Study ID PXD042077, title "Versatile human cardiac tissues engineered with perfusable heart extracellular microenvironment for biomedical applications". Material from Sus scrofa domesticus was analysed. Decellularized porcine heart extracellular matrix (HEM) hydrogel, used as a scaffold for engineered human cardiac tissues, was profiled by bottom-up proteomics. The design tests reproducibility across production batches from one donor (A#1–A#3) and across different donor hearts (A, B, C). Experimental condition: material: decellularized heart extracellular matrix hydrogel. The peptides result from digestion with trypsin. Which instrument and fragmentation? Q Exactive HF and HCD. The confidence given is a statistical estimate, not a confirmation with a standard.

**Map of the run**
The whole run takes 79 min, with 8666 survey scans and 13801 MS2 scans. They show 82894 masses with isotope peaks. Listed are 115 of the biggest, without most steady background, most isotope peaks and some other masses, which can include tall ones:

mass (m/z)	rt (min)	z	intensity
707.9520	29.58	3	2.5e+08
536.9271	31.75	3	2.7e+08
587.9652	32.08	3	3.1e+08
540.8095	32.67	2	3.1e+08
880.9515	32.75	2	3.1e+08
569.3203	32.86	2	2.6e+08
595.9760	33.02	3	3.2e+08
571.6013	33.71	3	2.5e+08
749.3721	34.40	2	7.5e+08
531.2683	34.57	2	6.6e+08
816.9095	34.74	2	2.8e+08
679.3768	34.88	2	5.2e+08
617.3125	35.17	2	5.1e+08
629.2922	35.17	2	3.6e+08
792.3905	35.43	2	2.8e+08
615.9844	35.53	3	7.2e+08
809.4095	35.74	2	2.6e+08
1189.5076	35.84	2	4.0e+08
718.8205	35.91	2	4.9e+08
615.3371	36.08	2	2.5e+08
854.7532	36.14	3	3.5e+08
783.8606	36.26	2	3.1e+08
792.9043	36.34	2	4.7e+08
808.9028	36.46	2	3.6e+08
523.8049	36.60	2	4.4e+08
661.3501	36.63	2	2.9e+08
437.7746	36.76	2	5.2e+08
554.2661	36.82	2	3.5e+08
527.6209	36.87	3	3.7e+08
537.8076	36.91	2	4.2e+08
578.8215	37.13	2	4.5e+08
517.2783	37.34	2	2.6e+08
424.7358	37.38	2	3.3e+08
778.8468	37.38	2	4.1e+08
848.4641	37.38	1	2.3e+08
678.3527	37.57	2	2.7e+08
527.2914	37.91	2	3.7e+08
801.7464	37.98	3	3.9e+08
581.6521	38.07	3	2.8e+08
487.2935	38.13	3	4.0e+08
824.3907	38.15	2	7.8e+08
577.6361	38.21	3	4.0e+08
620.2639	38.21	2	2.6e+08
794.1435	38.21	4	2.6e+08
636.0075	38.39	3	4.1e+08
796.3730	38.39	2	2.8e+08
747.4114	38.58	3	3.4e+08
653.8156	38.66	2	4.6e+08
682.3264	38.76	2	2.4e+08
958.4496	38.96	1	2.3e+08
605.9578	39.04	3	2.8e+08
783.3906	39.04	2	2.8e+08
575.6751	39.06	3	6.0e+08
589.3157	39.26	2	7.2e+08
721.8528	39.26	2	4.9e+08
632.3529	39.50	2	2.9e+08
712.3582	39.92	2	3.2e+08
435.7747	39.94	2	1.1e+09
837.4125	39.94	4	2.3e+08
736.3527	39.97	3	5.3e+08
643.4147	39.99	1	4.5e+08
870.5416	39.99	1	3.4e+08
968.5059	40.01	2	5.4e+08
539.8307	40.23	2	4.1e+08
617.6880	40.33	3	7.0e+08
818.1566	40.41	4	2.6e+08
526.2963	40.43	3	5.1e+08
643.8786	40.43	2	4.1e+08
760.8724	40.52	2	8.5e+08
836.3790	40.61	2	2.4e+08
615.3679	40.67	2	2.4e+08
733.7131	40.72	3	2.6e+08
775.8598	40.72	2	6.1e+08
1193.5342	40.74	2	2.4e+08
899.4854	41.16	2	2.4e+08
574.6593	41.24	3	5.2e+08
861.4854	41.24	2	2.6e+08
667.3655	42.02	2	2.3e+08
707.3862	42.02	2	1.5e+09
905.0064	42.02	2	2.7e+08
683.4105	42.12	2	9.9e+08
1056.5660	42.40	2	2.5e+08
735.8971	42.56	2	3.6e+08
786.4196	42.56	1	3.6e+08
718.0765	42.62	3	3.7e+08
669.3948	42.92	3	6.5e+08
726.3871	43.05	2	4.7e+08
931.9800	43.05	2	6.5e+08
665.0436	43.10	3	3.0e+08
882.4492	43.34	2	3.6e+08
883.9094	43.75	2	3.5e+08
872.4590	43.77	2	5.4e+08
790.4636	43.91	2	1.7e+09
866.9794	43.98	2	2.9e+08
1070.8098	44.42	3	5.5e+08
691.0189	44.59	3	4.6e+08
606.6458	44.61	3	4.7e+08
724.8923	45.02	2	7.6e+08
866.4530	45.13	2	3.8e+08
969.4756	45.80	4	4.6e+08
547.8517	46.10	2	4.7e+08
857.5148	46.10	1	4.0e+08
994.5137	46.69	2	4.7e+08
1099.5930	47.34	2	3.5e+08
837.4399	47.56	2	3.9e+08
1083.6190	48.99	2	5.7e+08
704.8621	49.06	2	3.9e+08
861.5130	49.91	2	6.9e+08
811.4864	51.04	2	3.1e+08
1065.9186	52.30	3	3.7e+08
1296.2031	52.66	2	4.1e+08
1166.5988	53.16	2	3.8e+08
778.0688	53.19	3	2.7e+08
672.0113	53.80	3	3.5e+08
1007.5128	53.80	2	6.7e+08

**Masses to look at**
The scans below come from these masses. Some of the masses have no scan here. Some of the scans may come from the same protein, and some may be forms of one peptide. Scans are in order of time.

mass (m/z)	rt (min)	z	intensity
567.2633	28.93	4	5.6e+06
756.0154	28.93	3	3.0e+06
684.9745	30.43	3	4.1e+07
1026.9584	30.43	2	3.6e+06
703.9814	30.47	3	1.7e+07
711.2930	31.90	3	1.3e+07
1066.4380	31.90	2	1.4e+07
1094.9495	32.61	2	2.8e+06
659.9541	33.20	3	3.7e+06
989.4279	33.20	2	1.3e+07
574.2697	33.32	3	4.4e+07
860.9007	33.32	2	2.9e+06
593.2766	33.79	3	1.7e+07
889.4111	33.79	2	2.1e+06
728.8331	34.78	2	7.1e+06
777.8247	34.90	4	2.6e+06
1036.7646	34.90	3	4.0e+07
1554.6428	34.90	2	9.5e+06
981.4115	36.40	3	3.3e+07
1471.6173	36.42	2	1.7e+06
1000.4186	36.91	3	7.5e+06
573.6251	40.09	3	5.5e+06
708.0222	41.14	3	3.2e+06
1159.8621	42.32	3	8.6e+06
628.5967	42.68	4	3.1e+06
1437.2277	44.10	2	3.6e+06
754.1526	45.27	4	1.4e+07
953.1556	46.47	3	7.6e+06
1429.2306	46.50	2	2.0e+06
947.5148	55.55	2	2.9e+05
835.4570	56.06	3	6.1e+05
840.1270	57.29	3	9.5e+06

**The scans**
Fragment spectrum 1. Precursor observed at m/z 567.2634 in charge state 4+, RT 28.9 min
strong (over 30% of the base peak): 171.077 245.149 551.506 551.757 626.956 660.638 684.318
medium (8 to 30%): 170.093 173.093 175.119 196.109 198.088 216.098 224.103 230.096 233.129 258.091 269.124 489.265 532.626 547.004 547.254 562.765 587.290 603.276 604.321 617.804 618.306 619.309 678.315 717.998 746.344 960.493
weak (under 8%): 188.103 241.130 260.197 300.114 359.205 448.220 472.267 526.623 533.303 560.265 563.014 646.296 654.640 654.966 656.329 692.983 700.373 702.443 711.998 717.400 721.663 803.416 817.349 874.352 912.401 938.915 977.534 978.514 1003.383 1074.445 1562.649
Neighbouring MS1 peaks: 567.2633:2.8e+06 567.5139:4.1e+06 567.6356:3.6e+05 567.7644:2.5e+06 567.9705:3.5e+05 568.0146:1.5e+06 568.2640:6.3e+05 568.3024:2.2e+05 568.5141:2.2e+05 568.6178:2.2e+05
Sequence: (cam)-GTATAC(cam)RPC(cam)PC(cam)PYIDASRR
Match probability: 0.85
Protein: Basement membrane-specific heparan sulfate proteoglycan core protein (A0A481BCW8)
Identified fragments: y1 = 175.119; y4(2+) = 245.149; y5 = 604.321; y6 = 717.400; y6(2+) = 359.205; y8(2+) = 489.265; y10(2+) = 617.804; y12(2+) = 746.344; y14(3+) = 603.276; y15(3+) = 626.956; y16(3+) = 660.638; y17(3+) = 684.318; y18(3+) = 717.998; b2 = 216.098; y4-NH3 = 472.267; y5-NH3 = 587.290; y6-NH3 = 700.373; y8-NH3 = 960.493; b2-H2O = 198.088; b3-H2O = 269.124; a2 = 188.103; precursor-H2O(4+) = 562.765; int(TA) = 173.093; int(PC(cam)-CO) = 230.096; int(PC(cam)) = 258.091; precursor-H2O(4+) isotope = 563.014; y10(2+) isotope = 618.306

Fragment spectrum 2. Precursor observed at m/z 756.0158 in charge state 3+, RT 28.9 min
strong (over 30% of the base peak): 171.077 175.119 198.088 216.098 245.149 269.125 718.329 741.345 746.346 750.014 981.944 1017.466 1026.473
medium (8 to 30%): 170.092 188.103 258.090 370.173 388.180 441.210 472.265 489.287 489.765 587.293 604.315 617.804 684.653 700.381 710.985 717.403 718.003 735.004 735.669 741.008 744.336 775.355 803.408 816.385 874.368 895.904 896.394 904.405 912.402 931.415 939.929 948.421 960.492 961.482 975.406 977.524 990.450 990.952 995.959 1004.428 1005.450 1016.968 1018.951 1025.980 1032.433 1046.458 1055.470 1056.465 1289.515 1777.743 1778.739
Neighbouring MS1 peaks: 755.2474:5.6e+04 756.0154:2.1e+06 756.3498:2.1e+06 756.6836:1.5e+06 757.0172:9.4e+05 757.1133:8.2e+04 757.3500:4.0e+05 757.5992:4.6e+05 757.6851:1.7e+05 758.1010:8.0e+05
The same neutral mass as scan 1, in a different charge state and at about the same time. The peaks in common include scan 1's b2, y1, y4(2+), y5, y6, y10(2+), y12(2+) and y18(3+).
Sequence: (cam)-GTATAC(cam)RPC(cam)PC(cam)PYIDASRR
Match probability: 0.75
Protein: Basement membrane-specific heparan sulfate proteoglycan core protein (A0A481BCW8), if the peptide is right
Identified fragments: y1 = 175.119; y4 = 489.287; y4(2+) = 245.149; y5 = 604.315; y6 = 717.403; y8 = 977.524; y10(2+) = 617.804; y12(2+) = 746.346; y14(2+) = 904.405; y15(2+) = 939.929; y16(2+) = 990.450; y17(2+) = 1025.980; y18(3+) = 718.003; b2 = 216.098; b4 = 388.180; b7 = 775.355; b9 = 1032.433; b11 = 1289.515; b15 = 1777.743; b18(2+) = 1046.458; y4-NH3 = 472.265; y5-NH3 = 587.293; y6-NH3 = 700.381; y8-NH3 = 960.492; y14-NH3(2+) = 895.904; y15-NH3(2+) = 931.415; y16-NH3(2+) = 981.944; y17-H2O(2+) = 1016.968; y17-NH3(2+) = 1017.466; b2-H2O = 198.088; b3-H2O = 269.125; b4-H2O = 370.173; b5-H2O = 441.210; a2 = 188.103; precursor-H2O(3+) = 750.014; int(PC(cam)) = 258.090; y16(2+) isotope = 990.952; b15 isotope = 1778.739

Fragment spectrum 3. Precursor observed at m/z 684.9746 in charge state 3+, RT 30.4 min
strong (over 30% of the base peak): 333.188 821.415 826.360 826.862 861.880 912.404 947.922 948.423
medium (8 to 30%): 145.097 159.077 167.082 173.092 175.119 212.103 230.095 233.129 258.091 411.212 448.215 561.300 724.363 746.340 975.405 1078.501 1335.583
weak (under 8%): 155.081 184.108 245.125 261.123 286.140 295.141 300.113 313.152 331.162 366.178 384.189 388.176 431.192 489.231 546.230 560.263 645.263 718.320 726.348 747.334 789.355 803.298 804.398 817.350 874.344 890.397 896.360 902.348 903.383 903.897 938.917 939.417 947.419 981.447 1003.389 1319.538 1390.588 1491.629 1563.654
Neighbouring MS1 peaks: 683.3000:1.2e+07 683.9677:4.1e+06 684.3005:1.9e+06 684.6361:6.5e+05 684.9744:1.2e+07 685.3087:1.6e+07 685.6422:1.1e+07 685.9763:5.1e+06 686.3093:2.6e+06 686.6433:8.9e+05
Sequence: GTATAC(cam)RPC(cam)PC(cam)PYIDASR
Match probability: 0.99
Protein: Basement membrane-specific heparan sulfate proteoglycan core protein (A0A481BCW8)
Identified fragments: y1 = 175.119; y3 = 333.188; y4 = 448.215; y5 = 561.300; y6 = 724.363; y7 = 821.415; y7(2+) = 411.212; y8 = 981.447; y9 = 1078.501; y11 = 1335.583; y12(2+) = 746.340; y13(2+) = 826.360; y14(2+) = 861.880; y15(2+) = 912.404; y16(2+) = 947.922; b2 = 159.077; b4 = 331.162; b9 = 975.405; y2-NH3 = 245.125; y4-NH3 = 431.192; y13-H2O(2+) = 817.350; y15-NH3(2+) = 903.897; y16-H2O(2+) = 938.917; y16-NH3(2+) = 939.417; b3-H2O = 212.103; b4-H2O = 313.152; b5-H2O = 384.189; a9 = 947.419; int(TA-CO) = 145.097; int(TA-H2O) = 155.081; int(TA) = 173.092; int(PC(cam)-CO) = 230.095; int(PY-CO) = 233.129; int(PC(cam)) = 258.091; int(PY) = 261.123; int(AC(cam)R) = 388.176; y13(2+) isotope = 826.862; y16(2+) isotope = 948.423

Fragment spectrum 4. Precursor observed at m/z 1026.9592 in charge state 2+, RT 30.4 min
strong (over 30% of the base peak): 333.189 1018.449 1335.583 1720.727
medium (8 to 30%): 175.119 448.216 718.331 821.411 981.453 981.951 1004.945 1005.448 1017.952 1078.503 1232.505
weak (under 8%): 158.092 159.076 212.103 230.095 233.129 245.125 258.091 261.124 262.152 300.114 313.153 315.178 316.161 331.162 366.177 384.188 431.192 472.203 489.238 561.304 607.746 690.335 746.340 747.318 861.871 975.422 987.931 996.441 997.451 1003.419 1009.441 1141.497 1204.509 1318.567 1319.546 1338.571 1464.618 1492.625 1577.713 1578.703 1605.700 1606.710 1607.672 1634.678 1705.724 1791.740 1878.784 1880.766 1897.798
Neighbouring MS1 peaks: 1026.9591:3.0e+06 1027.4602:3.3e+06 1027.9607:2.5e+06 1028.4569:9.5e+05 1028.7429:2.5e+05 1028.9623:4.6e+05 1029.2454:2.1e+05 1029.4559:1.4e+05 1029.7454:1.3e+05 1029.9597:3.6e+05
Same neutral mass as scan 3, at another charge and at about the same time. Shared peaks include scan 3's y4, y5, y7, y8, y9, y11, y12(2+) and y14(2+).
Sequence: GTATAC(cam)RPC(cam)PC(cam)PYIDASR
Match probability: 0.99
Protein: Basement membrane-specific heparan sulfate proteoglycan core protein (A0A481BCW8)
Identified fragments: y1 = 175.119; y2 = 262.152; y3 = 333.189; y4 = 448.216; y5 = 561.304; y7 = 821.411; y8 = 981.453; y9 = 1078.503; y11 = 1335.583; y12(2+) = 746.340; y14(2+) = 861.871; b2 = 159.076; b4 = 331.162; b7 = 718.331; b9 = 975.422; b11 = 1232.505; b13 = 1492.625; b14 = 1605.700; b15 = 1720.727; b16 = 1791.740; b17 = 1878.784; y1-NH3 = 158.092; y2-NH3 = 245.125; y3-H2O = 315.178; y3-NH3 = 316.161; y4-NH3 = 431.192; y11-NH3 = 1318.567; y13-NH3 = 1634.678; y14-NH3 = 1705.724; b3-H2O = 212.103; b4-H2O = 313.153; b5-H2O = 384.188; b11-H2O(2+) = 607.746; a7 = 690.335; a11 = 1204.509; a13 = 1464.618; a14 = 1577.713; precursor-H2O(2+) = 1017.952; precursor-NH3(2+) = 1018.449; int(PC(cam)-CO) = 230.095; int(PY-CO) = 233.129; int(PC(cam)) = 258.091; int(PY) = 261.124; int(PYID) = 489.238; a14 isotope = 1578.703; b14 isotope = 1606.710

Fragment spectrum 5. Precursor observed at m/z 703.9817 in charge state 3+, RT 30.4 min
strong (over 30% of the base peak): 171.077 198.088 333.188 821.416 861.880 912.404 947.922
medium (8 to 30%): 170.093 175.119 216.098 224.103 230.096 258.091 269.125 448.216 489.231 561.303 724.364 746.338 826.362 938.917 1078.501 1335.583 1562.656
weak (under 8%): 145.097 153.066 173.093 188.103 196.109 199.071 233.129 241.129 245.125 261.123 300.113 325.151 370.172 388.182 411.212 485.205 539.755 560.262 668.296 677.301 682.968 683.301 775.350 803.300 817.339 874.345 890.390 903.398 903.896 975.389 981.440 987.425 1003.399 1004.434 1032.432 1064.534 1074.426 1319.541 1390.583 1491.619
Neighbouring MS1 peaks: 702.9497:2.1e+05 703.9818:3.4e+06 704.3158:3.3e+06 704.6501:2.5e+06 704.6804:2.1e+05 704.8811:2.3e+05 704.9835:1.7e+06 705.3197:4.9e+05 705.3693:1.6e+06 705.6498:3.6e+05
Relative to scan 4, this peptide measures about 57.02 Da heavier. Shared peaks include that scan's y3, y4, y5, y7, y8, y9, y11 and y14(2+). Shifted by that mass: scan 4's b2 to 216.098, b4 to 388.182, b7 to 775.350, b9 to 1032.432.
Sequence: (cam)-GTATAC(cam)RPC(cam)PC(cam)PYIDASR
Match probability: 0.75
Protein: Basement membrane-specific heparan sulfate proteoglycan core protein (A0A481BCW8), if the peptide is right
Identified fragments: y1 = 175.119; y3 = 333.188; y4 = 448.216; y5 = 561.303; y6 = 724.364; y7 = 821.416; y7(2+) = 411.212; y8 = 981.440; y9 = 1078.501; y9(2+) = 539.755; y11 = 1335.583; y11(2+) = 668.296; y13(2+) = 826.362; y14(2+) = 861.880; y15(2+) = 912.404; y16(2+) = 947.922; b2 = 216.098; b4 = 388.182; b7 = 775.350; b9 = 1032.432; y2-NH3 = 245.125; y15-H2O(2+) = 903.398; y15-NH3(2+) = 903.896; y16-H2O(2+) = 938.917; b2-H2O = 198.088; b3-H2O = 269.125; b4-H2O = 370.172; a2 = 188.103; int(TA-CO) = 145.097; int(TA) = 173.093; int(PC(cam)-CO) = 230.096; int(PY-CO) = 233.129; int(PC(cam)) = 258.091; int(PY) = 261.123

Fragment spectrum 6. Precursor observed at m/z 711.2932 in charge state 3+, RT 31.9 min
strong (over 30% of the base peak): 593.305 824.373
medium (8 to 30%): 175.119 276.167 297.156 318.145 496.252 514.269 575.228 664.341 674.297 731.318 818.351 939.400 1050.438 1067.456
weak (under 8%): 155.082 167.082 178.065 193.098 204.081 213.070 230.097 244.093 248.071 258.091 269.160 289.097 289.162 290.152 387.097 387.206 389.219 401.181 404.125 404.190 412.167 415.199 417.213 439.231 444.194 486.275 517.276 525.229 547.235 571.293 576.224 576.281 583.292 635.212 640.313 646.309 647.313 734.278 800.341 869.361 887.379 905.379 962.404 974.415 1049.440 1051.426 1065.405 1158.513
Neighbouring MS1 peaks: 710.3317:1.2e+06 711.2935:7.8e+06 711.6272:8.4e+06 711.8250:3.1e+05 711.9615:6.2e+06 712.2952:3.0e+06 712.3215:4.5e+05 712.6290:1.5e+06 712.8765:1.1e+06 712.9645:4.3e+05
Sequence: C(cam)PPGYVGSSC(cam)QDC(cam)APGYTR
Match probability: 0.98
Protein: Basement membrane-specific heparan sulfate proteoglycan core protein (A0A481BCW8)
Identified fragments: y1 = 175.119; y2 = 276.167; y3 = 439.231; y4 = 496.252; y5 = 593.305; y5(2+) = 297.156; y6 = 664.341; y7 = 824.373; y8 = 939.400; y9 = 1067.456; b2 = 258.091; b4 = 412.167; b5 = 575.228; b6 = 674.297; b7 = 731.318; b8 = 818.351; b9 = 905.379; b10 = 1065.405; y5-NH3 = 576.281; y6-NH3 = 647.313; y9-H2O = 1049.440; y9-NH3 = 1050.438; y9-H2O(2+) = 525.229; b8-H2O = 800.341; b9-H2O = 887.379; a2 = 230.097; a5 = 547.235; int(PG) = 155.082; int(QD) = 244.093; int(SC(cam)) = 248.071; int(C(cam)Q) = 289.097; int(PGY) = 318.145; int(C(cam)QD) = 404.125; int(PPGY) = 415.199; int(PGYV) = 417.213; int(PPGYV) = 514.269

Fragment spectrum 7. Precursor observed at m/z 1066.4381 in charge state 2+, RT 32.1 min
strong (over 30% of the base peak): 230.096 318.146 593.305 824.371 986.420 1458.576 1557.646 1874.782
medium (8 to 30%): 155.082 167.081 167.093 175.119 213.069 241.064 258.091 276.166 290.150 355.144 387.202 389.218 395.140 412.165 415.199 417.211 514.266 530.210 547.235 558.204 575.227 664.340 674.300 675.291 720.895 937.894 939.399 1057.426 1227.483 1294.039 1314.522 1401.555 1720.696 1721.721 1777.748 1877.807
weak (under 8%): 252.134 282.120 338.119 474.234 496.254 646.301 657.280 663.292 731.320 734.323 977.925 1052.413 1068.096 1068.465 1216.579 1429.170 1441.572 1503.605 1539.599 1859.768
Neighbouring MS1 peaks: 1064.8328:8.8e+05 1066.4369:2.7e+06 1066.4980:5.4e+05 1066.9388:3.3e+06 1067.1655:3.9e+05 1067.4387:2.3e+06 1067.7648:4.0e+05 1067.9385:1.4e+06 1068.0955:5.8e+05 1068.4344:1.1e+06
Same neutral mass as scan 6, at another charge and at about the same time. The peaks in common include that scan's b7, y1, y2, y4, y5, y6, y7 and y8.
Sequence: C(cam)PPGYVGSSC(cam)QDC(cam)APGYTR
Match probability: 0.99
Protein: Basement membrane-specific heparan sulfate proteoglycan core protein (A0A481BCW8)
Identified fragments: y1 = 175.119; y2 = 276.166; y4 = 496.254; y5 = 593.305; y6 = 664.340; y7 = 824.371; y8 = 939.399; y10 = 1227.483; y11 = 1314.522; y12 = 1401.555; y13 = 1458.576; y14 = 1557.646; y15 = 1720.696; y17 = 1874.782; y17(2+) = 937.894; y18(2+) = 986.420; b2 = 258.091; b3 = 355.144; b4 = 412.165; b5 = 575.227; b6 = 674.300; b7 = 731.320; a2 = 230.096; a5 = 547.235; a6 = 646.301; precursor-H2O(2+) = 1057.426; int(PG) = 155.082; int(PPG) = 252.134; int(PGY) = 318.146; int(PPGY) = 415.199; int(PGYV) = 417.211; int(PGYVG) = 474.234; int(PPGYV) = 514.266

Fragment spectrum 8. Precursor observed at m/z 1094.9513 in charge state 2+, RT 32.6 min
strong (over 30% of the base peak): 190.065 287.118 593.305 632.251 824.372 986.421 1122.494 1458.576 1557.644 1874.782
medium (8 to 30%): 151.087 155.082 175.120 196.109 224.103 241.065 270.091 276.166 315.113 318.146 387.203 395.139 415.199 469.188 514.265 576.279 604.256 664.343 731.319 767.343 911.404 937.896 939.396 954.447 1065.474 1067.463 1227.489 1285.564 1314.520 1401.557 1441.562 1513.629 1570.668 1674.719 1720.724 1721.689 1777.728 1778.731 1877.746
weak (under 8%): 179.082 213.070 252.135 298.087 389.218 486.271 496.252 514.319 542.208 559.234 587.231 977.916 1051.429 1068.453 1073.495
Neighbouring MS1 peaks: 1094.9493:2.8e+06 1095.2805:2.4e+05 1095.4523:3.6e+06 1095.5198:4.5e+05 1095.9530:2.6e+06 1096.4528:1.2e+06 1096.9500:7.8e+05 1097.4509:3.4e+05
Against scan 7, this peptide measures about 57.03 Da heavier. The peaks in common include that scan's y10, y11, y12, y13, y14, y17, y17(2+) and y18(2+). Shifted by that mass: scan 7's b2 to 315.113, b4 to 469.188, b5 to 632.251, b6 to 731.319, y15 to 1777.728 (y16 here).
Sequence: (cam)-C(cam)PPGYVGSSC(cam)QDC(cam)APGYTR
Match probability: 0.90
Protein: Basement membrane-specific heparan sulfate proteoglycan core protein (A0A481BCW8)
Identified fragments: y1 = 175.120; y2 = 276.166; y4 = 496.252; y5 = 593.305; y6 = 664.343; y7 = 824.372; y8 = 939.396; y9 = 1067.463; y10 = 1227.489; y11 = 1314.520; y12 = 1401.557; y13 = 1458.576; y14 = 1557.644; y16 = 1777.728; y17 = 1874.782; y17(2+) = 937.896; y18(2+) = 986.421; b2 = 315.113; b4 = 469.188; b5 = 632.251; b6 = 731.319; y5-NH3 = 576.279; y18-NH3(2+) = 977.916; a1 = 190.065; a2 = 287.118; a5 = 604.256; int(PG) = 155.082; int(PPG) = 252.135; int(PGY) = 318.146; int(PPGY) = 415.199; int(PPGYV) = 514.265; y16 isotope = 1778.731

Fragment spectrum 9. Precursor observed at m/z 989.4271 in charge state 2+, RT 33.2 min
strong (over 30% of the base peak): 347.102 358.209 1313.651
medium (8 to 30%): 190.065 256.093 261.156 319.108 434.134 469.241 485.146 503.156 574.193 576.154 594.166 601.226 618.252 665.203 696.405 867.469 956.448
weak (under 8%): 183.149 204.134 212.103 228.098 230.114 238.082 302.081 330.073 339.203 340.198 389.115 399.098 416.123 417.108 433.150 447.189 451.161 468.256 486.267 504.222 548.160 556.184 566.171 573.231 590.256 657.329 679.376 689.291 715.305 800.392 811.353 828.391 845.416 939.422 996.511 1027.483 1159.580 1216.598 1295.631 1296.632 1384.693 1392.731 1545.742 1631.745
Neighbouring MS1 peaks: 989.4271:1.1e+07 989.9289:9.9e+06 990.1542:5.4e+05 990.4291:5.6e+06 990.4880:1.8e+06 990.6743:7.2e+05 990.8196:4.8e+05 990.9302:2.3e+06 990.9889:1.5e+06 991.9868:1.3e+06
Sequence: (cam)-C(cam)ESC(cam)APGYEGNPIQPGGK
Match probability: 0.90
Protein: Basement membrane-specific heparan sulfate proteoglycan core protein (A0A481BCW8)
Identified fragments: y2 = 204.134; y3 = 261.156; y4 = 358.209; y5 = 486.267; y7 = 696.405; y9 = 867.469; y10 = 996.511; y11 = 1159.580; y12 = 1216.598; y13 = 1313.651; y13(2+) = 657.329; y14 = 1384.693; y16 = 1631.745; b2 = 347.102; b3 = 434.134; b4 = 594.166; b5 = 665.203; y4-H2O = 340.198; y5-NH3 = 469.241; y7-NH3 = 679.376; y13-H2O = 1295.631; y13-NH3 = 1296.632; b3-H2O = 416.123; b4-H2O = 576.154; a1 = 190.065; a2 = 319.108; a4 = 566.171; int(NP) = 212.103; int(PIQ) = 339.203; int(PGYE) = 447.189; int(PGYEGN) = 618.252

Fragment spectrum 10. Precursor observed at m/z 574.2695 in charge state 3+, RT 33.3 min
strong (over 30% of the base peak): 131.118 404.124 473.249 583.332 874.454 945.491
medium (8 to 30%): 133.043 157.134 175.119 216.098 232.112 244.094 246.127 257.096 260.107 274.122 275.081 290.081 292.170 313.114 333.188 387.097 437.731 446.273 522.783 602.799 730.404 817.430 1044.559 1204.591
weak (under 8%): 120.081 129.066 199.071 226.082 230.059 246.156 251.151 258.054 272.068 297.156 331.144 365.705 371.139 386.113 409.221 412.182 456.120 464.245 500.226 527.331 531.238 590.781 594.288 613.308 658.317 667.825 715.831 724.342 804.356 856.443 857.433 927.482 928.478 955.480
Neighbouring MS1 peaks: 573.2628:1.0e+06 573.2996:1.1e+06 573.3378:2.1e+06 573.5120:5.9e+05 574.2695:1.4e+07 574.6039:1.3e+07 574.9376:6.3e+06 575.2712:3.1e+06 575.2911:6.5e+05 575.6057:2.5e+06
Sequence: LC(cam)NEC(cam)VAGSFHLSAR
Match probability: 0.99
Protein: Basement membrane-specific heparan sulfate proteoglycan core protein (A0A481BCW8)
Identified fragments: y1 = 175.119; y2 = 246.156; y3 = 333.188; y4 = 446.273; y5 = 583.332; y5(2+) = 292.170; y6 = 730.404; y6(2+) = 365.705; y7 = 817.430; y7(2+) = 409.221; y8 = 874.454; y8(2+) = 437.731; y9 = 945.491; y9(2+) = 473.249; y10 = 1044.559; y10(2+) = 522.783; y11 = 1204.591; y11(2+) = 602.799; y13(2+) = 724.342; y14(2+) = 804.356; b2 = 274.122; y8-H2O = 856.443; y8-NH3 = 857.433; y9-H2O = 927.482; y9-H2O(2+) = 464.245; y11-NH3(2+) = 594.288; y12-H2O(2+) = 658.317; y13-NH3(2+) = 715.831; b3-NH3 = 371.139; a2 = 246.127; int(AG) = 129.066; int(AGS) = 216.098; int(NE-H2O) = 226.082; int(C(cam)V-CO) = 232.112; int(NE) = 244.094; int(HL) = 251.151; int(C(cam)V) = 260.107; int(EC(cam)-H2O) = 272.068; int(C(cam)N) = 275.081; int(EC(cam)) = 290.081; int(C(cam)VA) = 331.144; int(C(cam)NE-H2O) = 386.113; int(C(cam)NE) = 404.124; immonium F = 120.081; immonium C(cam) = 133.043

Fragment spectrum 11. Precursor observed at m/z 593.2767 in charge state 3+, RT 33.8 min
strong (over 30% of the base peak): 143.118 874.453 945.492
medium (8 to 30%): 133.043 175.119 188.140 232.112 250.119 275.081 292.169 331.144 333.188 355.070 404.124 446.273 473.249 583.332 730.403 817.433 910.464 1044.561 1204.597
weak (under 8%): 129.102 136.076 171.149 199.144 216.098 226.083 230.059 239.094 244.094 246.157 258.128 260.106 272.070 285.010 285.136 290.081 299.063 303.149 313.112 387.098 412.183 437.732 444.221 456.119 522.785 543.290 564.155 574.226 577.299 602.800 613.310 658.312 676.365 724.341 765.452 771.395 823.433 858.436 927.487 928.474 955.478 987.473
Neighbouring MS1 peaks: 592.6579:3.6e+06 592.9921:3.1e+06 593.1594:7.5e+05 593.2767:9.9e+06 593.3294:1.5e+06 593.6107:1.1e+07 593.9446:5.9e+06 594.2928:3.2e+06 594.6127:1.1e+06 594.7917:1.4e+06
Compared with scan 10, this peptide measures about 57.02 Da heavier. Shared peaks include that scan's y8(2+), y9, y9(2+), y10, y10(2+), y11, y11(2+) and y13(2+). Moved by the same mass: that scan's b2 to 331.144.
Sequence: (cam)-LC(cam)NEC(cam)VAGSFHLSAR
Match probability: 0.90
Protein: Basement membrane-specific heparan sulfate proteoglycan core protein (A0A481BCW8)
Identified fragments: y1 = 175.119; y2 = 246.157; y3 = 333.188; y4 = 446.273; y5 = 583.332; y5(2+) = 292.169; y6 = 730.403; y7 = 817.433; y8 = 874.453; y8(2+) = 437.732; y9 = 945.492; y9(2+) = 473.249; y10 = 1044.561; y10(2+) = 522.785; y11 = 1204.597; y11(2+) = 602.800; y13(2+) = 724.341; b2 = 331.144; b4 = 574.226; y9-H2O = 927.487; y9-NH3 = 928.474; y12-H2O(2+) = 658.312; a1 = 143.118; a2 = 303.149; int(AGS) = 216.098; int(NE-H2O) = 226.083; int(C(cam)V-CO) = 232.112; int(NE) = 244.094; int(C(cam)V) = 260.106; int(EC(cam)-H2O) = 272.070; int(C(cam)N) = 275.081; int(FH) = 285.136; int(EC(cam)) = 290.081; int(C(cam)NE) = 404.124; int(C(cam)NEC(cam)) = 564.155; immonium C(cam) = 133.043

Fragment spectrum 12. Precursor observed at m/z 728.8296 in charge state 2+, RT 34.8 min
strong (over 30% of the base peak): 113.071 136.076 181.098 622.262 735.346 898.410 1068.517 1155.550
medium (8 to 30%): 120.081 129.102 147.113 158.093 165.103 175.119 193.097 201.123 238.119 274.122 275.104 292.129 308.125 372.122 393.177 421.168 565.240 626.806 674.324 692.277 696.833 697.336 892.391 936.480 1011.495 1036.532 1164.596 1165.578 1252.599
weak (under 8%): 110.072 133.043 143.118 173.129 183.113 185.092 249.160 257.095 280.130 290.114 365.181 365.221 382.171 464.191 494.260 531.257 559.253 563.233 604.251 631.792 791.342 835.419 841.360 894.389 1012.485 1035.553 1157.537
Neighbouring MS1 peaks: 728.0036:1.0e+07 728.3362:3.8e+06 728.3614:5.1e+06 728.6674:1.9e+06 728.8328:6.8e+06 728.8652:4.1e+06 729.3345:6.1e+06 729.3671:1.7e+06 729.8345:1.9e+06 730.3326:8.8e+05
Sequence: (cam)-M(ox)PSGLYLGTC(cam)ER
Match probability: 0.90
Protein: Basement membrane-specific heparan sulfate proteoglycan core protein (A0A481BCW8)
Identified fragments: y1 = 175.119; y3 = 464.191; y4 = 565.240; y5 = 622.262; y6 = 735.346; y7 = 898.410; y8 = 1011.495; y9 = 1068.517; y10 = 1155.550; y11 = 1252.599; y11(2+) = 626.806; b5 = 559.253; y1-NH3 = 158.093; y5-H2O = 604.251; b2-CH4SO = 238.119; b4-CH4SO = 382.171; a2 = 274.122; a5 = 531.257; precursor-CH4SO(2+) = 696.833; int(PS) = 185.092; immonium C(cam) = 133.043; immonium Y = 136.076; precursor-CH4SO(2+) isotope = 697.336

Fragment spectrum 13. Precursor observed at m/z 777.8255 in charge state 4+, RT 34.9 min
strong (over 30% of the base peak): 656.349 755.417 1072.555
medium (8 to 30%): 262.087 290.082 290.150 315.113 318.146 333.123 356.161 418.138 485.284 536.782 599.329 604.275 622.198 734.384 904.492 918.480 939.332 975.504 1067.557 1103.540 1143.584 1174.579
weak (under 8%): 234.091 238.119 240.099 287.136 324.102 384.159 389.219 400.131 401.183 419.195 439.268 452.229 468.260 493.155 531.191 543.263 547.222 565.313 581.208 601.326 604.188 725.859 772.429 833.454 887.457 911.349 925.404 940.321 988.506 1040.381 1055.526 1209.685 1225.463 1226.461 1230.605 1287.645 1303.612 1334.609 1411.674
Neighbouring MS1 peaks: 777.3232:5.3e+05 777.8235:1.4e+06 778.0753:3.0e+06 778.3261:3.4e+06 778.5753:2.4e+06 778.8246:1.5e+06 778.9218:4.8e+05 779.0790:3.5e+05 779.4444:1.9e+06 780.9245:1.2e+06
Sequence: C(cam)TAC(cam)EPGYTGQYC(cam)EQC(cam)APGYVGNPNVR
Match probability: 0.99
Protein: Basement membrane-specific heparan sulfate proteoglycan core protein (A0A481BCW8)
Identified fragments: y4 = 485.284; y5 = 599.329; y6 = 656.349; y7 = 755.417; y8 = 918.480; y9 = 975.504; y10 = 1072.555; y10(2+) = 536.782; y11 = 1143.584; y12 = 1303.612; b2 = 262.087; b3 = 333.123; b4 = 493.155; b5 = 622.198; b8 = 939.332; b9 = 1040.381; b11 = 1225.463; y4-NH3 = 468.260; y10-NH3 = 1055.526; b3-H2O = 315.113; b5-H2O = 604.188; a2 = 234.091; int(TGQ) = 287.136; int(C(cam)E) = 290.082; int(PGY) = 318.146; int(YC(cam)) = 324.102; int(C(cam)EQ-H2O) = 400.131; int(C(cam)EQ) = 418.138; int(PGYT) = 419.195; int(PGYTGQ) = 604.275; b11 isotope = 1226.461

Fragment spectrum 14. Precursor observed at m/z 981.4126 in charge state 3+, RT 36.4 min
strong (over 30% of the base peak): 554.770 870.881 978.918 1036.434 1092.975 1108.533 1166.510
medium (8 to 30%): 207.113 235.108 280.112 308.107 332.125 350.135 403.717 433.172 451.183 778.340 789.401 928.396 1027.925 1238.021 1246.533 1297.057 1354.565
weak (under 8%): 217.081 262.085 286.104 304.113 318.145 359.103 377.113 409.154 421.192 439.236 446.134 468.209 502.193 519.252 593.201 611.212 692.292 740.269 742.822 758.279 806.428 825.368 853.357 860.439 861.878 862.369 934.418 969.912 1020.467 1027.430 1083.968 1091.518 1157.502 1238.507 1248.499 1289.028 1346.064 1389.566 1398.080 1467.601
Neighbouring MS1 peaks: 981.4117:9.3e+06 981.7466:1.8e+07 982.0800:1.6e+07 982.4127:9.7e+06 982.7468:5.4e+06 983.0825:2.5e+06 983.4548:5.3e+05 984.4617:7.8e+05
Sequence: FSDTC(cam)FLDTDGQATC(cam)DAC(cam)APGYTGRR
Match probability: 0.99
Protein: Basement membrane-specific heparan sulfate proteoglycan core protein (A0A481BCW8)
Identified fragments: y7 = 806.428; y7(2+) = 403.717; y8(2+) = 439.236; y9(2+) = 519.252; y10 = 1108.533; y10(2+) = 554.770; y12(2+) = 692.292; y13(2+) = 742.822; y14(2+) = 778.340; y16(2+) = 870.881; y17(2+) = 928.396; y18(2+) = 978.918; y19(2+) = 1036.434; y20(2+) = 1092.975; y21(2+) = 1166.510; y22(2+) = 1246.533; y23(2+) = 1297.057; y24(2+) = 1354.565; y25(2+) = 1398.080; b2 = 235.108; b3 = 350.135; b4 = 451.183; b5 = 611.212; b6 = 758.279; y7-NH3 = 789.401; y8-NH3 = 860.439; y9-NH3 = 1020.467; y13-NH3 = 1467.601; y16-H2O(2+) = 861.878; y16-NH3(2+) = 862.369; y18-H2O(2+) = 969.912; y19-H2O(2+) = 1027.430; y19-NH3(2+) = 1027.925; y20-H2O(2+) = 1083.968; y21-H2O(2+) = 1157.502; y22-NH3(2+) = 1238.021; y25-NH3(2+) = 1389.566; b3-H2O = 332.125; b4-H2O = 433.172; b5-H2O = 593.201; b6-H2O = 740.269; b7-H2O = 853.357; a2 = 207.113; int(DT) = 217.081; int(TC(cam)) = 262.085; int(C(cam)F-CO) = 280.112; int(SDT-H2O) = 286.104; int(SDT) = 304.113; int(C(cam)F) = 308.107; int(PGY) = 318.145; int(DTC(cam)-H2O) = 359.103; int(DTC(cam)) = 377.113; int(TC(cam)F) = 409.154; int(C(cam)FL) = 421.192

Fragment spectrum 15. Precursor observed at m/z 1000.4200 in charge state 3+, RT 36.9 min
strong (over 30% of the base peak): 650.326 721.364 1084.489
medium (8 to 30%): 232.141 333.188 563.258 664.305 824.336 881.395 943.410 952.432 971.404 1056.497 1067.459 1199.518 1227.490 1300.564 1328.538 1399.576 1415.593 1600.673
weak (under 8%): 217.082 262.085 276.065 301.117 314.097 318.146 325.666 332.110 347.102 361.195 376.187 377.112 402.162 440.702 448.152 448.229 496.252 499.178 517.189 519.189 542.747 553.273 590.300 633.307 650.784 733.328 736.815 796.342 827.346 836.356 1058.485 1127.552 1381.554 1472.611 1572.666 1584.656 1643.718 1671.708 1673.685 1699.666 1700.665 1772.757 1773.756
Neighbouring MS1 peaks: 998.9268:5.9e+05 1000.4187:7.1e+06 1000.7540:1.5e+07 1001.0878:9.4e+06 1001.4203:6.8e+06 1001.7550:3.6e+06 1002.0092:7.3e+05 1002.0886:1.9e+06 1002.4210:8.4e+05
Sequence: (cam)-RFSDTC(cam)FLDTDGQATC(cam)DAC(cam)APGYTGR
Match probability: 0.60
Protein: Basement membrane-specific heparan sulfate proteoglycan core protein (A0A481BCW8), if the peptide is right
Identified fragments: y2 = 232.141; y3 = 333.188; y4 = 496.252; y5 = 553.273; y6 = 650.326; y6(2+) = 325.666; y7 = 721.364; y8 = 881.395; y9 = 952.432; y10 = 1067.459; y11 = 1227.490; y12 = 1328.538; y13 = 1399.576; y15 = 1584.656; b2 = 361.195; b3 = 448.229; b4 = 563.258; b5 = 664.305; b6 = 824.336; b7 = 971.404; b8 = 1084.489; b8(2+) = 542.747; b9 = 1199.518; b10 = 1300.564; b10(2+) = 650.784; b11 = 1415.593; b12 = 1472.611; b12(2+) = 736.815; b13 = 1600.673; b14 = 1671.708; b14(2+) = 836.356; b15 = 1772.757; y13-H2O = 1381.554; b14-H2O(2+) = 827.346; a6 = 796.342; a7 = 943.410; a8 = 1056.497; a14 = 1643.718; int(DT) = 217.082; int(TC(cam)) = 262.085; int(C(cam)D) = 276.065; int(DGQ) = 301.117; int(DTD-H2O) = 314.097; int(PGY) = 318.146; int(DTD) = 332.110; int(C(cam)DA) = 347.102; int(FLD) = 376.187; int(DTC(cam)) = 377.112; int(TDGQ) = 402.162; int(ATC(cam)D) = 448.152; b15 isotope = 1773.756

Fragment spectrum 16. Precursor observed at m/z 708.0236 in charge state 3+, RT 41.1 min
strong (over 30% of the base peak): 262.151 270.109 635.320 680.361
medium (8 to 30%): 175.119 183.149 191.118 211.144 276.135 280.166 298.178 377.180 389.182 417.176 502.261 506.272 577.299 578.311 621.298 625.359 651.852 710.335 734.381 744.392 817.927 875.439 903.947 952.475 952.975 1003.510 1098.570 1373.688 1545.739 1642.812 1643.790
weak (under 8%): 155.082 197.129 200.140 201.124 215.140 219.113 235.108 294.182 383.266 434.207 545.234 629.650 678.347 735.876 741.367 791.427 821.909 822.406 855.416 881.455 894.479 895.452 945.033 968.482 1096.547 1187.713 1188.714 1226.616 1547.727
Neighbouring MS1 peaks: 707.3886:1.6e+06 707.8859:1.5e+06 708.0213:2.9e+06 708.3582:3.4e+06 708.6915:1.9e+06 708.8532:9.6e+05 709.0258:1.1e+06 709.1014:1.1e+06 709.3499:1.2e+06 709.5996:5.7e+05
Sequence: FAPGDFQGFALVNPQRN(deam)SR
Match probability: 0.99
Protein: Basement membrane-specific heparan sulfate proteoglycan core protein (A0A481BCW8)
Identified fragments: y1 = 175.119; y2 = 262.151; y3 = 377.180; y10(2+) = 578.311; y11(2+) = 651.852; y12(2+) = 680.361; y13(2+) = 744.392; y14(2+) = 817.927; y15(2+) = 875.439; y16(2+) = 903.947; y17(2+) = 952.475; y17(3+) = 635.320; b2 = 219.113; y6-NH3 = 741.367; y7-NH3 = 855.416; y13-NH3(2+) = 735.876; a2 = 191.118; int(PGD) = 270.109; int(GFA) = 276.135; int(PGDF) = 417.176; int(PGDFQ) = 545.234; y17(2+) isotope = 952.975

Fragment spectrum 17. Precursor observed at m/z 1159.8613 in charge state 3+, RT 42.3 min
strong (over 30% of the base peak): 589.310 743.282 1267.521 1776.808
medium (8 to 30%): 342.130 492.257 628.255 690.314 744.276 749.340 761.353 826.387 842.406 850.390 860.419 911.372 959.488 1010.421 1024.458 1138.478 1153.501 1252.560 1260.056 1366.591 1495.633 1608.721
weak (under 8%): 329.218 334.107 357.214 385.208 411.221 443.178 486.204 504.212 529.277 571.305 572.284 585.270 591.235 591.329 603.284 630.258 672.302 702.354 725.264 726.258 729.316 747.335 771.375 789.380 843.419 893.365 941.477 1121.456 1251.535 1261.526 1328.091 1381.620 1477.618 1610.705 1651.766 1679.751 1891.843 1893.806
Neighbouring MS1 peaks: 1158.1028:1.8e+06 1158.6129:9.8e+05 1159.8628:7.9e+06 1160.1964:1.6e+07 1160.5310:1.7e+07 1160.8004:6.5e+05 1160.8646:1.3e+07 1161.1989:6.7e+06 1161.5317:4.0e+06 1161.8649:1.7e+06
Sequence: VSGISMDVAVPEDTGQDPALEVEQC(cam)TC(cam)PPGYR
Match probability: 0.99
Protein: Basement membrane-specific heparan sulfate proteoglycan core protein (A0A481BCW8)
Identified fragments: y4 = 492.257; y5 = 589.310; y6 = 749.340; y7 = 850.390; y8 = 1010.421; y9 = 1138.478; y10 = 1267.521; y11 = 1366.591; y12 = 1495.633; y13 = 1608.721; y14 = 1679.751; y15 = 1776.808; y16 = 1891.843; y22(2+) = 1260.056; b4 = 357.214; b7 = 690.314; b8 = 789.380; b9 = 860.419; b10 = 959.488; y5-NH3 = 572.284; y9-NH3 = 1121.456; y12-H2O = 1477.618; y22-NH3(2+) = 1251.535; b7-H2O = 672.302; b8-H2O = 771.375; b9-H2O = 842.406; b10-H2O = 941.477; a4 = 329.218; int(SMD) = 334.107; int(PED) = 342.130; int(DVAV) = 385.208; int(PALE) = 411.221; int(PEDT) = 443.178; int(PEDTGQ) = 628.255

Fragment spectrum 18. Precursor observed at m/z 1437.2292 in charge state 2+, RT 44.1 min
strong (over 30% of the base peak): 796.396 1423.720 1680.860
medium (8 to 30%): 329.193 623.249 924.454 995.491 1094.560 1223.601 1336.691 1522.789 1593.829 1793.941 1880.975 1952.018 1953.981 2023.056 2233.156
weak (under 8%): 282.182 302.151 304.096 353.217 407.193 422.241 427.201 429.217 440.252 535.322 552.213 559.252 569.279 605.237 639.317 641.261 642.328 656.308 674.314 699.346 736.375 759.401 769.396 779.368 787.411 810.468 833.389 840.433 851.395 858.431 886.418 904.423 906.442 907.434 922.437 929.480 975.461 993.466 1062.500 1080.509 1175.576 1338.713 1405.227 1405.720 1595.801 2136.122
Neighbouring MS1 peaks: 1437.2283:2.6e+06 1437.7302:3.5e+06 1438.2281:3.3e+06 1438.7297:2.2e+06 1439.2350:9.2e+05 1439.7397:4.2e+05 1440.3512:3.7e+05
Sequence: ATFSSM(ox)PLAASISAVSLEVAQPGPSEGPR
Match probability: 0.99
Protein: Basement membrane-specific heparan sulfate proteoglycan core protein (A0A481BCW8)
Identified fragments: y3 = 329.193; y6 = 642.328; y7 = 699.346; y8 = 796.396; y9 = 924.454; y10 = 995.491; y11 = 1094.560; y12 = 1223.601; y13 = 1336.691; y14 = 1423.720; y15 = 1522.789; y16 = 1593.829; y17 = 1680.860; y18 = 1793.941; y19 = 1880.975; y20 = 1952.018; y21 = 2023.056; y22 = 2136.122; b4 = 407.193; b6 = 641.261; b8 = 851.395; b9 = 922.437; b10 = 993.466; b11 = 1080.509; y8-NH3 = 779.368; y9-H2O = 906.442; y9-NH3 = 907.434; y14-H2O = 1405.720; b3-H2O = 302.151; b6-H2O = 623.249; b7-CH4SO = 674.314; b8-H2O = 833.389; b9-H2O = 904.423; b10-CH4SO = 929.480; b10-H2O = 975.461; b11-H2O = 1062.500; b12-H2O = 1175.576; precursor-CH4SO(2+) = 1405.227; int(PLA) = 282.182; int(PLAA) = 353.217; int(M(ox)PLA) = 429.217; int(PLAAS) = 440.252

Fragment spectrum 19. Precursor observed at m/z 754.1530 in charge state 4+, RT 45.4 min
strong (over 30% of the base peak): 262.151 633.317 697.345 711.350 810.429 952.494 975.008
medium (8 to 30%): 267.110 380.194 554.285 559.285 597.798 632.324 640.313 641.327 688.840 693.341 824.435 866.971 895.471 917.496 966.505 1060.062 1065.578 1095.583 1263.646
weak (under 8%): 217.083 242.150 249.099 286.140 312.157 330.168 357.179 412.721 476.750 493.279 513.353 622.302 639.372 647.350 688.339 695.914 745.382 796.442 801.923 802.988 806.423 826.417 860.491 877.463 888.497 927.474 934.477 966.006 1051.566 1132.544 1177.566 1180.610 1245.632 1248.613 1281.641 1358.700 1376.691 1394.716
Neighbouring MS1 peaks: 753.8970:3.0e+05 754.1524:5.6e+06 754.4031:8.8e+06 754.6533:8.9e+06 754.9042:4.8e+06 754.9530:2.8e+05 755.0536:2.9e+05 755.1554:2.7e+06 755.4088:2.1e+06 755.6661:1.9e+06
Sequence: EHLLM(ox)ALAGIDTLLIQASYTQRPAESR
Match probability: 0.99
Protein: Basement membrane-specific heparan sulfate proteoglycan core protein (A0A481BCW8)
Identified fragments: y2 = 262.151; y5 = 559.285; y9(2+) = 554.285; y10(2+) = 597.798; y11(2+) = 633.317; y12(2+) = 697.345; y14(2+) = 810.429; y15(2+) = 866.971; y16(2+) = 917.496; y17(2+) = 975.008; y19(2+) = 1060.062; y20(2+) = 1095.583; b2 = 267.110; b3 = 380.194; b4 = 493.279; b5 = 640.313; b6 = 711.350; b7 = 824.435; b7(2+) = 412.721; b8 = 895.471; b9 = 952.494; b9(2+) = 476.750; b10 = 1065.578; b11 = 1180.610; b12 = 1281.641; b12(2+) = 641.327; y7-NH3 = 826.417; y8-NH3 = 927.474; y10-NH3 = 1177.566; y12-H2O(2+) = 688.339; y13-NH3(2+) = 745.382; y14-NH3(2+) = 801.923; y17-H2O(2+) = 966.006; y17-NH3(2+) = 966.505; b2-H2O = 249.099; b5-H2O = 622.302; b6-CH4SO = 647.350; b6-H2O = 693.341; b7-H2O = 806.423; b8-H2O = 877.463; b9-CH4SO = 888.497; b9-H2O = 934.477; b12-H2O = 1263.646; b12-H2O(2+) = 632.324; a7 = 796.442; int(DT) = 217.083; int(IQ) = 242.150; int(GID) = 286.140; int(IDT-H2O) = 312.157; int(IDT) = 330.168; int(AGID) = 357.179

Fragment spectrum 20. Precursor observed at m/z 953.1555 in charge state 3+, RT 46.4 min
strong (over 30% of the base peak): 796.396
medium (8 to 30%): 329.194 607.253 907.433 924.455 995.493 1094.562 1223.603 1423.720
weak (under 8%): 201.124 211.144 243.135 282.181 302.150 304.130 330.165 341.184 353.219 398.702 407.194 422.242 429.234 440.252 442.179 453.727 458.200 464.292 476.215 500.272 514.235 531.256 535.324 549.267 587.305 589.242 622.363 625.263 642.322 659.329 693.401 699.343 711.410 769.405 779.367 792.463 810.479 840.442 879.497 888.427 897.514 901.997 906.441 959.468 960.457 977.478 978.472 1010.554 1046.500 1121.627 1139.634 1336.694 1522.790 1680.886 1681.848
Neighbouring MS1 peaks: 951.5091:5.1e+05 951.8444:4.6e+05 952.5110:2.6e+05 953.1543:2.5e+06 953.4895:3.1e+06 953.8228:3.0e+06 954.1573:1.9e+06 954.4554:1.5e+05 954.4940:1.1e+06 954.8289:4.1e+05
Relative to scan 18, the neutral mass is about 16.00 Da lighter. Shared peaks include that scan's y8, y9, y10, y11, y12, y13, y14 and y15. Shifted by that mass: that scan's b6 to 625.263, b9 to 906.441, b10 to 977.478.
Sequence: ATFSSMPLAASISAVSLEVAQPGPSEGPR
Match probability: 0.99
Protein: Basement membrane-specific heparan sulfate proteoglycan core protein (A0A481BCW8)
Identified fragments: y3 = 329.194; y6 = 642.322; y7 = 699.343; y8 = 796.396; y8(2+) = 398.702; y9 = 924.455; y10 = 995.493; y11 = 1094.562; y12 = 1223.603; y13 = 1336.694; y14 = 1423.720; y15 = 1522.790; b4 = 407.194; b6 = 625.263; b9 = 906.441; b10 = 977.478; y8-NH3 = 779.367; y9-NH3 = 907.433; y9-H2O(2+) = 453.727; y10-NH3 = 978.472; b3-H2O = 302.150; b5-H2O = 476.215; b6-H2O = 607.253; b9-H2O = 888.427; b10-H2O = 959.468; b11-H2O = 1046.500; int(SI) = 201.124; int(PL) = 211.144; int(LE) = 243.135; int(PLA) = 282.181; int(SLE) = 330.165; int(PLAA) = 353.219; int(VSLE) = 429.234; int(PLAAS) = 440.252

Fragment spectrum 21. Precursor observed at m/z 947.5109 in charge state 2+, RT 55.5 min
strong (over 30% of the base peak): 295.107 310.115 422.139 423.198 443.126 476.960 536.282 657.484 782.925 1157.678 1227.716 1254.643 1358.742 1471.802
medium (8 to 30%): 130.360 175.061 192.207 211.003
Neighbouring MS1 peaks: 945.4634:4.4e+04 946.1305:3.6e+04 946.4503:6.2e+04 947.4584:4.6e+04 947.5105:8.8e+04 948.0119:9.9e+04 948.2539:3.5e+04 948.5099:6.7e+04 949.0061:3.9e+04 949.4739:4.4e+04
Sequence: unassigned

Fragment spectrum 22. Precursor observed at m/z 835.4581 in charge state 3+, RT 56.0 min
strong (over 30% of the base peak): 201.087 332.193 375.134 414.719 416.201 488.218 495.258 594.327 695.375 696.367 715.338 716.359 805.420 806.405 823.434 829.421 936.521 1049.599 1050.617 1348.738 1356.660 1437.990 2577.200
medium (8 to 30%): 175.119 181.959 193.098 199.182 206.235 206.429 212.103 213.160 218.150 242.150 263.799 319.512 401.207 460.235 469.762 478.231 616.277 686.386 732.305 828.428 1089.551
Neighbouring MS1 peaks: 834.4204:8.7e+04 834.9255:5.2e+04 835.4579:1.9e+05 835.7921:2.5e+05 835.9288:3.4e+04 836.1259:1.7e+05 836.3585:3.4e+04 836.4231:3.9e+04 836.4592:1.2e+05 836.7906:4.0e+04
Sequence: (carb)-AEMLQVLQSLEAVLIQTVYNAK
Match probability: 0.75
Protein: Basement membrane-specific heparan sulfate proteoglycan core protein (A0A481BCW8), if the peptide is right
Identified fragments: y2 = 218.150; y3 = 332.193; y4 = 495.258; y5 = 594.327; y6 = 695.375; y7 = 823.434; y8 = 936.521; y9 = 1049.599; y12 = 1348.738; b3 = 375.134; b4 = 488.218; b5 = 616.277; b6 = 715.338; b7 = 828.428; y4-NH3 = 478.231; y7-H2O = 805.420; y7-NH3 = 806.405; int(EA) = 201.087; int(VL) = 213.160; int(LQ) = 242.150

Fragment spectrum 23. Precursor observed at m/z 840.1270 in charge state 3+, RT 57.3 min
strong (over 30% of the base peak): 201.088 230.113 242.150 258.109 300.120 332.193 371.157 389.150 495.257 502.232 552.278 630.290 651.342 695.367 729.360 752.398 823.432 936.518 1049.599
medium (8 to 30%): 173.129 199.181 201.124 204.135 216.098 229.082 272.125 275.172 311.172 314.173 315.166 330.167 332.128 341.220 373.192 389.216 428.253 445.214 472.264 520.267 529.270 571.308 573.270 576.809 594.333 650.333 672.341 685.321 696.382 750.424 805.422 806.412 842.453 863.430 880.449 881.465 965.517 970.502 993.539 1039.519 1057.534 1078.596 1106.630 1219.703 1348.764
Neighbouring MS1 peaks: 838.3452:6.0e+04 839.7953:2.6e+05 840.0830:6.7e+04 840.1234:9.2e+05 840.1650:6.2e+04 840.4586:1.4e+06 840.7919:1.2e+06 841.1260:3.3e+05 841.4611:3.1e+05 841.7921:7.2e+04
Sequence: (cam)-AEMLQVLQSLEAVLIQTVYNAK
Match probability: 0.70
Protein: Basement membrane-specific heparan sulfate proteoglycan core protein (A0A481BCW8), if the peptide is right
Identified fragments: y3 = 332.193; y4 = 495.257; y6 = 695.367; y7 = 823.432; y8 = 936.518; y9 = 1049.599; y11 = 1219.703; b2 = 258.109; b3 = 389.150; b4 = 502.232; b5 = 630.290; b6 = 729.360; b7 = 842.453; b8 = 970.502; b9 = 1057.534; y2-NH3 = 201.124; y3-NH3 = 315.166; y7-H2O = 805.422; y7-NH3 = 806.412; b9-H2O = 1039.519; a2 = 230.113; int(EA) = 201.088; int(QS) = 216.098; int(LQ) = 242.150; int(LEA) = 314.173; int(SLE) = 330.167; int(LQV) = 341.220; int(MLQ) = 373.192; int(VLQS) = 428.253

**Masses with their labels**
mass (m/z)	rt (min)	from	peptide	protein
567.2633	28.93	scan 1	(cam)-GTATAC(cam)RPC(cam)PC(cam)PYIDASRR	Basement membrane-specific heparan sulfate proteoglycan core protein (A0A481BCW8)
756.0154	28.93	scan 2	(cam)-GTATAC(cam)RPC(cam)PC(cam)PYIDASRR (uncertain)	Basement membrane-specific heparan sulfate proteoglycan core protein (A0A481BCW8), if the peptide is right
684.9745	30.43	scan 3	GTATAC(cam)RPC(cam)PC(cam)PYIDASR	Basement membrane-specific heparan sulfate proteoglycan core protein (A0A481BCW8)
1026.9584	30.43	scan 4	GTATAC(cam)RPC(cam)PC(cam)PYIDASR	Basement membrane-specific heparan sulfate proteoglycan core protein (A0A481BCW8)
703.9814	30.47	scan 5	(cam)-GTATAC(cam)RPC(cam)PC(cam)PYIDASR (uncertain)	Basement membrane-specific heparan sulfate proteoglycan core protein (A0A481BCW8), if the peptide is right
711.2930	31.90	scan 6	C(cam)PPGYVGSSC(cam)QDC(cam)APGYTR	Basement membrane-specific heparan sulfate proteoglycan core protein (A0A481BCW8)
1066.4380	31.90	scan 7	C(cam)PPGYVGSSC(cam)QDC(cam)APGYTR	Basement membrane-specific heparan sulfate proteoglycan core protein (A0A481BCW8)
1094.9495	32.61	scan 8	(cam)-C(cam)PPGYVGSSC(cam)QDC(cam)APGYTR	Basement membrane-specific heparan sulfate proteoglycan core protein (A0A481BCW8)
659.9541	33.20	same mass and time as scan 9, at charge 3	(cam)-C(cam)ESC(cam)APGYEGNPIQPGGK	Basement membrane-specific heparan sulfate proteoglycan core protein (A0A481BCW8)
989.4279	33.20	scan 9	(cam)-C(cam)ESC(cam)APGYEGNPIQPGGK	Basement membrane-specific heparan sulfate proteoglycan core protein (A0A481BCW8)
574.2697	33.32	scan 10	LC(cam)NEC(cam)VAGSFHLSAR	Basement membrane-specific heparan sulfate proteoglycan core protein (A0A481BCW8)
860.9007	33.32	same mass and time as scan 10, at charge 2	LC(cam)NEC(cam)VAGSFHLSAR	Basement membrane-specific heparan sulfate proteoglycan core protein (A0A481BCW8)
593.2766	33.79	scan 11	(cam)-LC(cam)NEC(cam)VAGSFHLSAR	Basement membrane-specific heparan sulfate proteoglycan core protein (A0A481BCW8)
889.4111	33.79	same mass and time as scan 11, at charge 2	(cam)-LC(cam)NEC(cam)VAGSFHLSAR	Basement membrane-specific heparan sulfate proteoglycan core protein (A0A481BCW8)
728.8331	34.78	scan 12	(cam)-M(ox)PSGLYLGTC(cam)ER	Basement membrane-specific heparan sulfate proteoglycan core protein (A0A481BCW8)
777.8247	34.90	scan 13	C(cam)TAC(cam)EPGYTGQYC(cam)EQC(cam)APGYVGNPNVR	Basement membrane-specific heparan sulfate proteoglycan core protein (A0A481BCW8)
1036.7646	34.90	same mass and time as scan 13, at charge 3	C(cam)TAC(cam)EPGYTGQYC(cam)EQC(cam)APGYVGNPNVR	Basement membrane-specific heparan sulfate proteoglycan core protein (A0A481BCW8)
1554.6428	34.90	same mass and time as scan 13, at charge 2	C(cam)TAC(cam)EPGYTGQYC(cam)EQC(cam)APGYVGNPNVR	Basement membrane-specific heparan sulfate proteoglycan core protein (A0A481BCW8)
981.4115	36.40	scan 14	FSDTC(cam)FLDTDGQATC(cam)DAC(cam)APGYTGRR	Basement membrane-specific heparan sulfate proteoglycan core protein (A0A481BCW8)
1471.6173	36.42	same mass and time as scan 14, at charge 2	FSDTC(cam)FLDTDGQATC(cam)DAC(cam)APGYTGRR	Basement membrane-specific heparan sulfate proteoglycan core protein (A0A481BCW8)
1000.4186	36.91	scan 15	(cam)-RFSDTC(cam)FLDTDGQATC(cam)DAC(cam)APGYTGR (uncertain)	Basement membrane-specific heparan sulfate proteoglycan core protein (A0A481BCW8), if the peptide is right
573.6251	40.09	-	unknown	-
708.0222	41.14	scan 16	FAPGDFQGFALVNPQRN(deam)SR	Basement membrane-specific heparan sulfate proteoglycan core protein (A0A481BCW8)
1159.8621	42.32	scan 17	VSGISMDVAVPEDTGQDPALEVEQC(cam)TC(cam)PPGYR	Basement membrane-specific heparan sulfate proteoglycan core protein (A0A481BCW8)
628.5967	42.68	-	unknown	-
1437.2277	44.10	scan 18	ATFSSM(ox)PLAASISAVSLEVAQPGPSEGPR	Basement membrane-specific heparan sulfate proteoglycan core protein (A0A481BCW8)
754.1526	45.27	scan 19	EHLLM(ox)ALAGIDTLLIQASYTQRPAESR	Basement membrane-specific heparan sulfate proteoglycan core protein (A0A481BCW8)
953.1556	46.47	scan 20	ATFSSMPLAASISAVSLEVAQPGPSEGPR	Basement membrane-specific heparan sulfate proteoglycan core protein (A0A481BCW8)
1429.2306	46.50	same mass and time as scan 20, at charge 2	ATFSSMPLAASISAVSLEVAQPGPSEGPR	Basement membrane-specific heparan sulfate proteoglycan core protein (A0A481BCW8)
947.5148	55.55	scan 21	unknown	-
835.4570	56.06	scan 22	(carb)-AEMLQVLQSLEAVLIQTVYNAK (uncertain)	Basement membrane-specific heparan sulfate proteoglycan core protein (A0A481BCW8), if the peptide is right
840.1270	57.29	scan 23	(cam)-AEMLQVLQSLEAVLIQTVYNAK (uncertain)	Basement membrane-specific heparan sulfate proteoglycan core protein (A0A481BCW8), if the peptide is right

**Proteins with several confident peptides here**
- Scans 1, 3, 4, 6, 7, 8, 9, 10, 11, 12, 13, 14, 16, 17, 18, 19 and 20: 12 peptides of Basement membrane-specific heparan sulfate proteoglycan core protein (A0A481BCW8). These scans cover residues 809-871, 905-919, 1078-1136, 1150-1161, 1352-1370, 1499-1527, 1536-1554 and 1642-1668 of its 4403 residues. Scans 2, 5, 15, 22 and 23 may belong here too.